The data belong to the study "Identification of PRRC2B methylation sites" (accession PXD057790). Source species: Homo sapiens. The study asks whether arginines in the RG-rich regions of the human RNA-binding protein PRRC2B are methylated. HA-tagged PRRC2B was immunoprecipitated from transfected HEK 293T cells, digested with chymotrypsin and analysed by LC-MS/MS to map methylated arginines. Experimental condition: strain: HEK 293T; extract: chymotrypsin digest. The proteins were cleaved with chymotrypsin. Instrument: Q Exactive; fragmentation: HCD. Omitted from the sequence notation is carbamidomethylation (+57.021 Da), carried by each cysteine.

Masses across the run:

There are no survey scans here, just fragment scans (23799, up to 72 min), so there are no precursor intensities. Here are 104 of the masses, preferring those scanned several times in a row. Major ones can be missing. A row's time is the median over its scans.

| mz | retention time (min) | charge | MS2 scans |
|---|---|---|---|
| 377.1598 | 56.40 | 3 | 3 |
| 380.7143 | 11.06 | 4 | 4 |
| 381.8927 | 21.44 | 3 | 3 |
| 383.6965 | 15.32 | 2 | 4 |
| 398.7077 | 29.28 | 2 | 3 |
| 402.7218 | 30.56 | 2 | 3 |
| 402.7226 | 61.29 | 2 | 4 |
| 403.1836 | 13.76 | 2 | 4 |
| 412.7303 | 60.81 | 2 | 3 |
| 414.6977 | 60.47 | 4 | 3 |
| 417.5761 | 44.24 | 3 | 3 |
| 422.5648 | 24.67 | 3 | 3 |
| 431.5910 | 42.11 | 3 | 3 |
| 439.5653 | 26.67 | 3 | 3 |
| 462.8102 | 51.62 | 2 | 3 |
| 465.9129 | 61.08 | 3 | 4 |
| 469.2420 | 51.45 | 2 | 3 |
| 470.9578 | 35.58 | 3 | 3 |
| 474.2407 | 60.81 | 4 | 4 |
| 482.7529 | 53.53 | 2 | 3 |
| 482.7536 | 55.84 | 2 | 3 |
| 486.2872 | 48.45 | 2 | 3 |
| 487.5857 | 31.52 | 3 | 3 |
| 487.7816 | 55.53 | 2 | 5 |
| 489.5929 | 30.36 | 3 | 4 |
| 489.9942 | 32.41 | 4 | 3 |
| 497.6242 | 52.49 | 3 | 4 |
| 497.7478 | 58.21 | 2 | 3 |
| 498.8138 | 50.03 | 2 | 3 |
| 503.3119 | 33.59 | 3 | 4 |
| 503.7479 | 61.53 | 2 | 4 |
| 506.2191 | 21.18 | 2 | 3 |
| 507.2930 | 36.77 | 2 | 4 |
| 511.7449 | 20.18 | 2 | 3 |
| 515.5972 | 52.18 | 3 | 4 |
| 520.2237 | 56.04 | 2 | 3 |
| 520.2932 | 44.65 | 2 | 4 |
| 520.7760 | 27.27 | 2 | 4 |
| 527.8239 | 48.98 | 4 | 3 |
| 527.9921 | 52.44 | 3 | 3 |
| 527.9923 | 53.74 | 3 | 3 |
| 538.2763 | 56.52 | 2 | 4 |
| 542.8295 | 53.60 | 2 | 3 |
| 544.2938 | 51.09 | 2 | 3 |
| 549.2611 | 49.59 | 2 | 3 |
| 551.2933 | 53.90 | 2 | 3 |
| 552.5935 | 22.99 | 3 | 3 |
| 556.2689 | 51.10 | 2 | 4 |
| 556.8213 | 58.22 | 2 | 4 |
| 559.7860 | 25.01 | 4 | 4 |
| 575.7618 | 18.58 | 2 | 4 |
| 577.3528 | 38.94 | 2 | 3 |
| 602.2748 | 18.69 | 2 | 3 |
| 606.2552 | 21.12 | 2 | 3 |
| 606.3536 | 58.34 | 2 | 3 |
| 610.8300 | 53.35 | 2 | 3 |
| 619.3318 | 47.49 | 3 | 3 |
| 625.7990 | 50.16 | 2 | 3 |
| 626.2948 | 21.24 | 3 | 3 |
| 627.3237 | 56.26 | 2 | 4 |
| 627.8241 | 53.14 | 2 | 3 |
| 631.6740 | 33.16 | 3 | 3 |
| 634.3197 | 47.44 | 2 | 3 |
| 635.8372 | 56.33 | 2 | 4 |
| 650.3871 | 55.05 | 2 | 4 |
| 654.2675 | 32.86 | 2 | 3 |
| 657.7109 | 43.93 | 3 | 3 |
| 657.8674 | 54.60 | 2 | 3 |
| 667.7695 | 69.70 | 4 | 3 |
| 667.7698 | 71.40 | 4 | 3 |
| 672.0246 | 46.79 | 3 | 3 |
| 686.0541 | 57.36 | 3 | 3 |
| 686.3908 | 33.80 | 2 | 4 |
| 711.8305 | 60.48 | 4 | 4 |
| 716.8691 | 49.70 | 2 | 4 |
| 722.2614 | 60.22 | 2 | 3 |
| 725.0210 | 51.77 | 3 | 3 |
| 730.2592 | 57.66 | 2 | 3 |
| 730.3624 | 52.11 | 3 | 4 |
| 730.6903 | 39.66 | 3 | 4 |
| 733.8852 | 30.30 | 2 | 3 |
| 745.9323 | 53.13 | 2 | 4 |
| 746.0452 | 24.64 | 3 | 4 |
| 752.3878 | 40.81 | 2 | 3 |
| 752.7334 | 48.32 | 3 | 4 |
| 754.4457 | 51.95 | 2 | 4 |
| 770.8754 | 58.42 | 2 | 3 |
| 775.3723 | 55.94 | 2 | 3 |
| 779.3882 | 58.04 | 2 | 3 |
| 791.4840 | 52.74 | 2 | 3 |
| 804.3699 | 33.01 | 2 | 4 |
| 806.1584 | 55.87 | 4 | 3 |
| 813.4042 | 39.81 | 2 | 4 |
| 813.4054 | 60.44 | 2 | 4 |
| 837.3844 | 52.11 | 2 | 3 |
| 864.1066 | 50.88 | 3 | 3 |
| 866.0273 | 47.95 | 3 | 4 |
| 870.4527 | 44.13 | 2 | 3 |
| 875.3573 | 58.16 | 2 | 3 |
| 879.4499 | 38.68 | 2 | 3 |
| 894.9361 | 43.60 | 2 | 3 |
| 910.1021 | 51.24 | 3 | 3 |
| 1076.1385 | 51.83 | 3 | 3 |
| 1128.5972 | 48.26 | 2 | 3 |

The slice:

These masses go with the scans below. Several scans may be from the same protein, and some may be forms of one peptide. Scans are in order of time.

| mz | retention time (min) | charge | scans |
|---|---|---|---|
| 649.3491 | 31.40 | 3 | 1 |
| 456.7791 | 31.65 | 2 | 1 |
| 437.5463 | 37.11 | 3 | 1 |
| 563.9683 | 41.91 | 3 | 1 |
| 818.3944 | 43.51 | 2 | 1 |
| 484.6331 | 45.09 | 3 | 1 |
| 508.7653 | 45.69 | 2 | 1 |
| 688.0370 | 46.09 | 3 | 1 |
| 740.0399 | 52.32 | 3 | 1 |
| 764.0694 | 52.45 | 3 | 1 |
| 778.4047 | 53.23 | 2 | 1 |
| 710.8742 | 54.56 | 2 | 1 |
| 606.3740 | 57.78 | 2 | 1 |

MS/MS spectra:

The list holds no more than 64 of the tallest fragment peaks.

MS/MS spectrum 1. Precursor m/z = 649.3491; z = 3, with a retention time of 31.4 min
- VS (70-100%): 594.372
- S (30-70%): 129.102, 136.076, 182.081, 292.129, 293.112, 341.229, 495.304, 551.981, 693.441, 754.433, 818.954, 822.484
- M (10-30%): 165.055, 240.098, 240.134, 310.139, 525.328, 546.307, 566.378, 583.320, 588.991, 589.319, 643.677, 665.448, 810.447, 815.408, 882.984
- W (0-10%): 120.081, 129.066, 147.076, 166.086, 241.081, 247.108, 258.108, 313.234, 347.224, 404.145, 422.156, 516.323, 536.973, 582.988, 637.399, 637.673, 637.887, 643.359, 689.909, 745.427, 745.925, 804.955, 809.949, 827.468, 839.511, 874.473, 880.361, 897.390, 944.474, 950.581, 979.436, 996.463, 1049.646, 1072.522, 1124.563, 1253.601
Fragment assignments:
* 182.081 = y1 +Y
* 310.139 = y2 +Q
* 897.390 = y7
* 996.463 = y8 +V
* 1124.563 = y9 +K
* 1253.601 = y10 +E
* 341.229 = b3 +RAI
* 495.304 = b5 +PG
* 594.372 = b6 +V
* 693.441 = b7 +V
* 347.224 = b7^2
* 822.484 = b8 +E
* 950.581 = b9 +K
* 1049.646 = b10 +V
* 525.328 = b10^2
* 689.909 = b13^2 +KNS
* 754.433 = b14^2 +E
* 818.954 = b15^2 +E
* 882.984 = b16^2 +Q
* 292.129 = y2-18
* 293.112 = y2-17
* 422.156 = y3-17
* 880.361 = y7-17
* 979.436 = y8-17
* 516.323 = b10-18^2
* 637.887 = b12-17^2
* 745.427 = b14-18^2
* 745.925 = b14-17^2
* 809.949 = b15-18^2
* 810.447 = b15-17^2
* 874.473 = b16-17^2
* 313.234 = a3
* 566.378 = a6
* 665.448 = a7
* 643.677 = precursor-17^3
* 240.098 = int(EQ-18)
* 258.108 = int(EQ)
* 136.076 = imm Y
Proposed sequence: RAIPGVVEKVKNSEEQY, high, 99%

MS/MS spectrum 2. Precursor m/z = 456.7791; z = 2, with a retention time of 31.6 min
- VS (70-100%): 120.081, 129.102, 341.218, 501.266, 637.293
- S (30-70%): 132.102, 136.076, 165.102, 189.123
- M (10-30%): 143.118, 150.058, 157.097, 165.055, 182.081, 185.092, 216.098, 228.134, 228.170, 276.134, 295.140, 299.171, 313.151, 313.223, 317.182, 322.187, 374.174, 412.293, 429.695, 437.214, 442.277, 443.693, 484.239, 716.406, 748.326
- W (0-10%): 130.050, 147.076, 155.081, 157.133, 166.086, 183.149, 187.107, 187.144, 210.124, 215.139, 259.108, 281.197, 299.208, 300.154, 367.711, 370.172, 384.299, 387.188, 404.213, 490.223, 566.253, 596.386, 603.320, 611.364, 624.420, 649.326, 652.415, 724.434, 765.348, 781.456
Fragment assignments:
* 132.102 = y1 +L
* 189.123 = y2 +G
* 317.182 = y3 +Q
* 404.213 = y4 +S
* 501.266 = y5 +P
* 228.170 = b2 +VK
* 299.208 = b3 +A
* 412.293 = b4 +L
* 724.434 = b7 +PSQ
* 781.456 = b8 +G
* 299.171 = y3-18
* 300.154 = y3-17
* 387.188 = y4-17
* 484.239 = y5-17
* 281.197 = b3-18
* 384.299 = a4
* 295.140 = int(PSQ-18)
* 313.151 = int(PSQ)
* 313.223 = int(KAL)
* 370.172 = int(PSQG)
Proposed sequence: VKALPSQGL, high, 99%

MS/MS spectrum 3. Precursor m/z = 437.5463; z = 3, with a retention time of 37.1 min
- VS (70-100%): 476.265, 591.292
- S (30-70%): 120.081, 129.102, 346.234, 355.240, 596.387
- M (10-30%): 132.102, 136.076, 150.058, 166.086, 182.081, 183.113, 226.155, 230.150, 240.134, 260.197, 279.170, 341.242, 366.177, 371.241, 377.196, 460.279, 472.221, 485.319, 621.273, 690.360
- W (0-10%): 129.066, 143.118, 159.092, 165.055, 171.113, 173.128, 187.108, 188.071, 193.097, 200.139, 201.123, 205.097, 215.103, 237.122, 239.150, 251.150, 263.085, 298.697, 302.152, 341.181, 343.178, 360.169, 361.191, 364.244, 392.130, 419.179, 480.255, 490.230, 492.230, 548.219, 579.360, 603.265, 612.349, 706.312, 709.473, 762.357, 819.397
Fragment assignments:
* 150.058 = y1 +M
* 377.196 = y3 +RA
* 476.265 = y4 +V
* 591.292 = y5 +D
* 690.360 = y6 +V
* 819.397 = y7 +E
* 230.150 = b2 +TK
* 361.191 = b3 +M
* 492.230 = b4 +M
* 621.273 = b5 +E
* 360.169 = y3-17
* 343.178 = b3-18
* 603.265 = b5-18
* 392.130 = int(MME)
Proposed sequence: TKMMEVDVRAM, high, 99%

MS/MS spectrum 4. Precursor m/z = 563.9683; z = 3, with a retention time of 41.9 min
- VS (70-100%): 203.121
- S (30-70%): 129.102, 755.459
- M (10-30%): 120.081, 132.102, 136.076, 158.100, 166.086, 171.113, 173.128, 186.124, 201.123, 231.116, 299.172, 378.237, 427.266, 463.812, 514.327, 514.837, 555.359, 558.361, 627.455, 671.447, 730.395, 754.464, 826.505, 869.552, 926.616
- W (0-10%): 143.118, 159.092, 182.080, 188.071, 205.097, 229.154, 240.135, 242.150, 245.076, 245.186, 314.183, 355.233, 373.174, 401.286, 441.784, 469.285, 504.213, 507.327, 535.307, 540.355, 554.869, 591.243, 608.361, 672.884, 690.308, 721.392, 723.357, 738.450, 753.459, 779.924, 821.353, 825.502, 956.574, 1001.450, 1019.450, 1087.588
Fragment assignments:
* 132.102 = y1 +L
* 245.186 = y2 +L
* 558.361 = y5 +GKQ
* 671.447 = y6 +I
* 869.552 = y8 +PT
* 956.574 = y9 +S
* 608.361 = y11^2 +KM
* 672.884 = y12^2 +E
* 730.395 = y13^2 +D
* 779.924 = y14^2 +V
* 231.116 = b2 +MV
* 821.353 = b7
* 1019.450 = b9 +PT
* 723.357 = b13^2
* 355.233 = y3-18
* 755.459 = y7-17
* 378.237 = y7-17^2
* 535.307 = y10-18^2
* 721.392 = y13-18^2
* 1001.450 = b9-18
* 203.121 = a2
* 314.183 = int(GKQ)
* 373.174 = int(DEK)
* 427.266 = int(IGKQ)
* 504.213 = int(DEKM)
Proposed sequence: MVDEKMSPTIGKQLL, high, 99%

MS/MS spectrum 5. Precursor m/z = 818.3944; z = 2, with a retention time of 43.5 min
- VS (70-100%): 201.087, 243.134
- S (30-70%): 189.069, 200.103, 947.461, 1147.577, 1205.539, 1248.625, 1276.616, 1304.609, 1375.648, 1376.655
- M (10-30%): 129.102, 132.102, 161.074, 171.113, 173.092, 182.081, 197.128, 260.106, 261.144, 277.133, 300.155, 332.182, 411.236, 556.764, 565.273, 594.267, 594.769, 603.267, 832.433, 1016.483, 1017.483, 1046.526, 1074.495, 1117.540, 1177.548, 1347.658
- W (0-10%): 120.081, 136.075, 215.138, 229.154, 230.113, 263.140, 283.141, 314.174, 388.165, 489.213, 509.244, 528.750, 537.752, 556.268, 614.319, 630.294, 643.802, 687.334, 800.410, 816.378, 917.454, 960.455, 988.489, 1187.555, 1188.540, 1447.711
Fragment assignments:
* 132.102 = y1 +L
* 261.144 = y2 +E
* 332.182 = y3 +A
* 832.433 = y7
* 947.461 = y8 +D
* 1046.526 = y9 +V
* 1147.577 = y10 +T
* 1248.625 = y11 +T
* 1447.711 = y13 +AQ
* 189.069 = b2 +GM
* 260.106 = b3 +A
* 388.165 = b4 +Q
* 489.213 = b5 +T
* 960.455 = b9
* 1074.495 = b10 +N
* 537.752 = b10^2
* 1205.539 = b11 +M
* 603.267 = b11^2
* 1304.609 = b12 +V
* 1375.648 = b13 +A
* 243.134 = y2-18
* 314.174 = y3-18
* 528.750 = b10-18^2
* 594.267 = b11-18^2
* 643.802 = b12-18^2
* 161.074 = a2
* 1177.548 = a11
* 1276.616 = a12
* 1347.658 = a13
* 171.113 = int(VA)
* 173.092 = int(AE-28)
* 200.103 = int(AQ)
* 201.087 = int(AE)
* 230.113 = int(QT)
* 300.155 = int(VAE)
* 594.769 = b11-18^2 isotope
* 1376.655 = b13 isotope
Proposed sequence: GMAQTTVDRNMVAEL, high, 99%

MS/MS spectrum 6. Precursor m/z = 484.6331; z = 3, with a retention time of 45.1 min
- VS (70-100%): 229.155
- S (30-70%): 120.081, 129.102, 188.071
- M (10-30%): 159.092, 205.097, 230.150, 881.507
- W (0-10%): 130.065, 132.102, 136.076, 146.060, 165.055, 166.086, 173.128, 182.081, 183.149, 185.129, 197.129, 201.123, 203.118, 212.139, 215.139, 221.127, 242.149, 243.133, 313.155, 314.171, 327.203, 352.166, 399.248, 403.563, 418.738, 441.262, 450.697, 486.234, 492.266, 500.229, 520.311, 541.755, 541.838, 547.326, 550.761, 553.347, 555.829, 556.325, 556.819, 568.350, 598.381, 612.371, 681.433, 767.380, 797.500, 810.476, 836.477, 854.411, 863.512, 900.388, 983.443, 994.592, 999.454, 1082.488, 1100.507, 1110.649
Fragment assignments:
* 132.102 = y1 +L
* 229.155 = y2 +P
* 230.150 = b2 +TK
* 327.203 = b3 +P
* 399.248 = b7^2
* 520.311 = b9^2 +IE
* 1110.649 = b10 +A
* 555.829 = b10^2
* 612.371 = b11^2 +I
* 212.139 = b2-18
* 314.171 = int(IEA)
* 681.433 = int(PTKIQI)
* 556.325 = b10^2 isotope
Proposed sequence: TKPTKIQIEAIPL, high, 98%

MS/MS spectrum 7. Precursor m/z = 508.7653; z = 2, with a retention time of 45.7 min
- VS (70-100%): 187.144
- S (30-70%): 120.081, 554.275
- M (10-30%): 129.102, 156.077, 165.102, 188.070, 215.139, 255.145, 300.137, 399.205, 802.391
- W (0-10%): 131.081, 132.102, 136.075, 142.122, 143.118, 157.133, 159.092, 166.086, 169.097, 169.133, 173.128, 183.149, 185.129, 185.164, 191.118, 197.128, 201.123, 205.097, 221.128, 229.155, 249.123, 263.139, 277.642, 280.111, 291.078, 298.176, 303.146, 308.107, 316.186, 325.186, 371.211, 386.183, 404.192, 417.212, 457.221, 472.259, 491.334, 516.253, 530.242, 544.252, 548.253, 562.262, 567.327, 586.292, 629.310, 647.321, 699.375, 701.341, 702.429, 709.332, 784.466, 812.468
Fragment assignments:
* 156.077 = y1 +H
* 255.145 = y2 +V
* 386.183 = y3 +M
* 457.221 = y4 +A
* 554.275 = y5 +P
* 277.642 = y5^2
* 701.341 = y6 +F
* 802.391 = y7 +T
* 215.139 = b2 +TI
* 316.186 = b3 +T
* 197.128 = b2-18
* 298.176 = b3-18
* 187.144 = a2
* 169.097 = int(PA)
* 221.128 = int(TF-28)
* 249.123 = int(TF)
* 300.137 = int(PAM)
* 399.205 = int(PAMV)
* 417.212 = int(TFPA)
* 120.081 = imm F
Proposed sequence: TITFPAMVH, high, 99%

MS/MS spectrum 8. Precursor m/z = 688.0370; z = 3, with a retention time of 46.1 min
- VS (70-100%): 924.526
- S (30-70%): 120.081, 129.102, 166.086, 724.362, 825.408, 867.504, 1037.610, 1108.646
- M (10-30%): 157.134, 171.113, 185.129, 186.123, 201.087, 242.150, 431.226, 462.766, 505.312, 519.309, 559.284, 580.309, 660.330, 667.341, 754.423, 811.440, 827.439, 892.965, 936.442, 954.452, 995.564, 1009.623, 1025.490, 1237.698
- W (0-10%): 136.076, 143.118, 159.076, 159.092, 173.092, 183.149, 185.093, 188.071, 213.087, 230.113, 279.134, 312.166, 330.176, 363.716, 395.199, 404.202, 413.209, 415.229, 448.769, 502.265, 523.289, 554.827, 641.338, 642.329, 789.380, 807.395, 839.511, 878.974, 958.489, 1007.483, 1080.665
Fragment assignments:
* 166.086 = y1 +F
* 523.289 = y5
* 580.309 = y6 +G
* 667.341 = y7 +S
* 724.362 = y8 +G
* 825.408 = y9 +T
* 413.209 = y9^2
* 954.452 = y10 +E
* 1025.490 = y11 +A
* 185.129 = b2 +AL
* 641.338 = b6
* 754.423 = b7 +I
* 867.504 = b8 +I
* 924.526 = b9 +G
* 462.766 = b9^2
* 1037.610 = b10 +L
* 519.309 = b10^2
* 1108.646 = b11 +A
* 554.827 = b11^2
* 1237.698 = b12 +E
* 807.395 = y9-18
* 404.202 = y9-18^2
* 936.442 = y10-18
* 1007.483 = y11-18
* 312.166 = b6-18^2
* 157.134 = a2
* 839.511 = a8
* 143.118 = int(IG-28)
* 159.076 = int(TG)
* 171.113 = int(IG)
* 173.092 = int(AE-28)
* 186.123 = int(GK)
* 201.087 = int(AE)
* 230.113 = int(TGA)
* 242.150 = int(LQ)
* 330.176 = int(GSGK)
* 120.081 = imm F
Proposed sequence: ALQGRDIIGLAETGSGKTGAF, high, 99%

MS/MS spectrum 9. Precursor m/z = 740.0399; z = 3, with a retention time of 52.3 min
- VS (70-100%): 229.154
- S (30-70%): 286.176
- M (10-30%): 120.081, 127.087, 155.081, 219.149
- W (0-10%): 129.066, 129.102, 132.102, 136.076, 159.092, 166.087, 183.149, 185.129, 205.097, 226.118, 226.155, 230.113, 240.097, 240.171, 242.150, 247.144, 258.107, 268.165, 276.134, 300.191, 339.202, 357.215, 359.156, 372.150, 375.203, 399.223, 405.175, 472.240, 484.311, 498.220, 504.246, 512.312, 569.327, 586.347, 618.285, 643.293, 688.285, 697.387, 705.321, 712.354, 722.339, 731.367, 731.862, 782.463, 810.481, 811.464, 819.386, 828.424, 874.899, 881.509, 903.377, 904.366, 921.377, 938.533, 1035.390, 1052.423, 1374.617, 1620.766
Fragment assignments:
* 132.102 = y1 +L
* 229.154 = y2 +P
* 286.176 = y3 +G
* 357.215 = y4 +A
* 247.144 = b2 +VF
* 375.203 = b3 +Q
* 504.246 = b4 +E
* 618.285 = b5 +N
* 705.321 = b6 +S
* 921.377 = b8 +SE
* 1052.423 = b9 +M
* 1620.766 = b14
* 874.899 = b15^2 +Q
* 268.165 = y3-18
* 339.202 = y4-18
* 688.285 = b6-17
* 903.377 = b8-18
* 904.366 = b8-17
* 1035.390 = b9-17
* 219.149 = a2
* 127.087 = int(GP-28)
* 129.066 = int(AG)
* 155.081 = int(GP)
* 185.129 = int(LA)
* 226.118 = int(AGP)
* 226.155 = int(PK)
* 230.113 = int(QE-28)
* 240.097 = int(QE-18)
* 242.150 = int(QL)
* 258.107 = int(QE)
* 276.134 = int(FQ)
* 359.156 = int(TEQ)
* 372.150 = int(QEN)
* 405.175 = int(FQE)
* 472.240 = int(LTEQ)
* 569.327 = int(PKLTE)
* 697.387 = int(PKLTEQ)
* 120.081 = imm F
Proposed sequence: VFQENSSEMPKLTEQLAGPL, high, 99%

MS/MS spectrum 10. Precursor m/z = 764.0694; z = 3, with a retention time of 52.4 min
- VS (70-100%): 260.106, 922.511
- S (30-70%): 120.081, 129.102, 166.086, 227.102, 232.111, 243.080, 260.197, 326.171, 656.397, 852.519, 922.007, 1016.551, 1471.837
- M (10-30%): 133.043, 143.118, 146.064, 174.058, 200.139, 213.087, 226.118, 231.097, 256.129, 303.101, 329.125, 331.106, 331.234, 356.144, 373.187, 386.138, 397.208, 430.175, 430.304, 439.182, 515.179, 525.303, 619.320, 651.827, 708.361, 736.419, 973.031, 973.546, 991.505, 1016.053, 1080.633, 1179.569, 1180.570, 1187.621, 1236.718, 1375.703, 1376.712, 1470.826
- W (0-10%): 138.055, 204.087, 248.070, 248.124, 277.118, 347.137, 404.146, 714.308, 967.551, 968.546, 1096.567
Fragment assignments:
* 260.197 = y2 +KL
* 331.234 = y3 +A
* 430.304 = y4 +V
* 656.397 = y6 +PE
* 852.519 = y8 +PV
* 967.551 = y9 +D
* 1080.633 = y10 +I
* 1236.718 = y12 +GV
* 1470.826 = y14 +PH
* 922.007 = y17^2 +PQF
* 1016.053 = y19^2 +ST
* 260.106 = b2 +VC
* 347.137 = b3 +S
* 329.125 = b3-18
* 430.175 = b4-18
* 232.111 = a2
* 326.171 = int(IDP)
* 373.187 = int(PQF)
* 397.208 = int(PEVA)
* 525.303 = int(PEVAK)
* 619.320 = int(PHGVID)
* 120.081 = imm F
* 133.043 = imm C(cam)
* 968.546 = y9 isotope
* 1471.837 = y14 isotope
Proposed sequence: VCSTPQFPHGVIDPVPEVAKL, high, 99%

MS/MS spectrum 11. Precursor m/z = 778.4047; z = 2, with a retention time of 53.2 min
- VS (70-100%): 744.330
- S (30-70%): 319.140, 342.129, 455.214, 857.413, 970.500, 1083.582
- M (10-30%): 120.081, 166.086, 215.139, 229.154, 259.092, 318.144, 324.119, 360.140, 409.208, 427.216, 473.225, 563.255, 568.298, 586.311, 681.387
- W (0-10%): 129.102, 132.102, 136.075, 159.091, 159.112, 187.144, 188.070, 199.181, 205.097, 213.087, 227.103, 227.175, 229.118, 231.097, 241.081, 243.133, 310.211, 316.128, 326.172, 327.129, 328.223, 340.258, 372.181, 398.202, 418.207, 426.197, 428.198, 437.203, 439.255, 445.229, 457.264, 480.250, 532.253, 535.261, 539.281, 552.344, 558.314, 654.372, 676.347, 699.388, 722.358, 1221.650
Fragment assignments:
* 319.140 = y2 +HY
* 418.207 = y3 +V
* 532.253 = y4 +N
* 744.330 = y6 +PD
* 857.413 = y7 +L
* 970.500 = y8 +L
* 1083.582 = y9 +I
* 259.092 = b2 +EE
* 360.140 = b3 +T
* 473.225 = b4 +I
* 586.311 = b5 +I
* 699.388 = b6 +L
* 241.081 = b2-18
* 342.129 = b3-18
* 455.214 = b4-18
* 568.298 = b5-18
* 681.387 = b6-18
* 231.097 = a2
* 445.229 = a4
* 558.314 = a5
* 187.144 = int(TI-28)
* 199.181 = int(II-28)
* 213.087 = int(PD)
* 215.139 = int(TI)
* 227.175 = int(II)
* 310.211 = int(TII-18)
* 326.172 = int(LPD)
* 327.129 = int(PDN)
* 328.223 = int(TII)
* 340.258 = int(IIL)
* 426.197 = int(PDNV)
* 439.255 = int(LLPD)
* 457.264 = int(ETII)
* 563.255 = int(PDNVH)
* 136.075 = imm Y
Proposed sequence: EETIILLPDNVHY, high, 99%

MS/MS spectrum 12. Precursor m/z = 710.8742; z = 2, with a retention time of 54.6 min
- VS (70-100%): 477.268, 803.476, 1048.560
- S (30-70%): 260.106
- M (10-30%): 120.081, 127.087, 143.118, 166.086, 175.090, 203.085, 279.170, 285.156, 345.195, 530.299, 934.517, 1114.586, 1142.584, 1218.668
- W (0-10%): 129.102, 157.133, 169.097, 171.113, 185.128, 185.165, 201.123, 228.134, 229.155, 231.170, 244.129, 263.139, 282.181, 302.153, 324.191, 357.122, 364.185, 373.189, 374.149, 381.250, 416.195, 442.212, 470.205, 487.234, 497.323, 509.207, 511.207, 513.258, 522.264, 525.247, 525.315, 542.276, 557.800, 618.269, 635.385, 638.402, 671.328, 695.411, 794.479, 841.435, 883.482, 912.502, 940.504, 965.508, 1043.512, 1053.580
Fragment assignments:
* 166.086 = y1 +F
* 279.170 = y2 +L
* 635.385 = y5 +RTV
* 803.476 = y7 +PA
* 934.517 = y8 +M
* 1048.560 = y9 +N
* 1218.668 = y11 +GI
* 203.085 = b2 +AM
* 260.106 = b3 +G
* 373.189 = b4 +I
* 487.234 = b5 +N
* 618.269 = b6 +M
* 1043.512 = b10
* 522.264 = b10^2
* 1142.584 = b11 +V
* 470.205 = b5-17
* 513.258 = b10-18^2
* 175.090 = a2
* 345.195 = a4
* 1114.586 = a11
* 143.118 = int(GI-28)
* 169.097 = int(PA)
* 171.113 = int(GI)
* 201.123 = int(TV)
* 228.134 = int(IN)
* 285.156 = int(GIN)
* 302.153 = int(MGI)
* 416.195 = int(MGIN)
* 525.315 = int(PARTV)
* 638.402 = int(PARTVL)
* 120.081 = imm F
Proposed sequence: AMGINMPARTVLF, high, 99%

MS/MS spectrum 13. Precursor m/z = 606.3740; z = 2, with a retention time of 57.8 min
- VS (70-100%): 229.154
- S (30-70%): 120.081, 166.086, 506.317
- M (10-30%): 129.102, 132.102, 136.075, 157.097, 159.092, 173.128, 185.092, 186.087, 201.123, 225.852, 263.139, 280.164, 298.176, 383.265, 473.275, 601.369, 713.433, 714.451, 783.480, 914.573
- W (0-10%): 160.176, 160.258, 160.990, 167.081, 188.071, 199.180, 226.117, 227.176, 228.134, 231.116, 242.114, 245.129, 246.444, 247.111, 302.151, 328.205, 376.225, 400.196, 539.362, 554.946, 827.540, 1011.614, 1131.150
Fragment assignments:
* 132.102 = y1 +L
* 229.154 = y2 +P
* 376.225 = y3 +F
* 473.275 = y4 +P
* 601.369 = y5 +K
* 714.451 = y6 +L
* 827.540 = y7 +I
* 914.573 = y8 +S
* 1011.614 = y9 +P
* 506.317 = y9^2
* 201.123 = b2 +LS
* 298.176 = b3 +P
* 280.164 = b3-18
* 173.128 = a2
* 157.097 = int(SP-28)
* 167.081 = int(SP-18)
* 185.092 = int(SP)
* 199.180 = int(IL-28)
* 227.176 = int(IL)
* 245.129 = int(PF)
* 120.081 = imm F
Proposed sequence: LSPSILKPFPL, high, 99%

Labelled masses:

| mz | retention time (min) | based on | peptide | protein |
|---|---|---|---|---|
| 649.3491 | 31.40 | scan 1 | RAIPGVVEKVKNSEEQY | MTREX |
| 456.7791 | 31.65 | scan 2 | VKALPSQGL | SGPL1 |
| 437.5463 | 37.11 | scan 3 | TKMMEVDVRAM | SGPL1 |
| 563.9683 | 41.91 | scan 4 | MVDEKMSPTIGKQLL | MTREX |
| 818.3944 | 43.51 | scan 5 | GMAQTTVDRNMVAEL | SGPL1 |
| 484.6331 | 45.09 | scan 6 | TKPTKIQIEAIPL | DDX47 |
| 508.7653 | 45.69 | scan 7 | TITFPAMVH | POLR1A |
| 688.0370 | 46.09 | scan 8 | ALQGRDIIGLAETGSGKTGAF | DDX47 |
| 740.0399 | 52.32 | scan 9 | VFQENSSEMPKLTEQLAGPL | MTREX |
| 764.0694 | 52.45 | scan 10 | VCSTPQFPHGVIDPVPEVAKL | SGPL1 |
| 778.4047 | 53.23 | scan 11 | EETIILLPDNVHY | MTREX |
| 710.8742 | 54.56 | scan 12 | AMGINMPARTVLF | MTREX |
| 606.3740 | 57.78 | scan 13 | LSPSILKPFPL | POLR1A |

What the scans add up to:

- Scans 1, 4, 9, 11 and 12: 5 peptides of Exosome RNA helicase MTR4 (MTREX, P42285). These scans cover residues 267-279, 486-498, 538-552, 596-612 and 913-932 of its 1042 residues.
- Scans 2, 3, 5 and 10: 4 peptides of Sphingosine-1-phosphate lyase 1 (SGPL1, O95470). These scans cover residues 113-121, 262-272, 284-304 and 527-541 of its 568 residues.
- Scans 6 and 8: 2 peptides of Probable ATP-dependent RNA helicase DDX47 (DDX47, Q9H0S4). These scans cover residues 45-78 of its 455 residues.
- Scans 7 and 13: 2 peptides of DNA-directed RNA polymerase I subunit RPA1 (POLR1A, O95602). These scans cover residues 224-232 and 671-681 of its 1720 residues.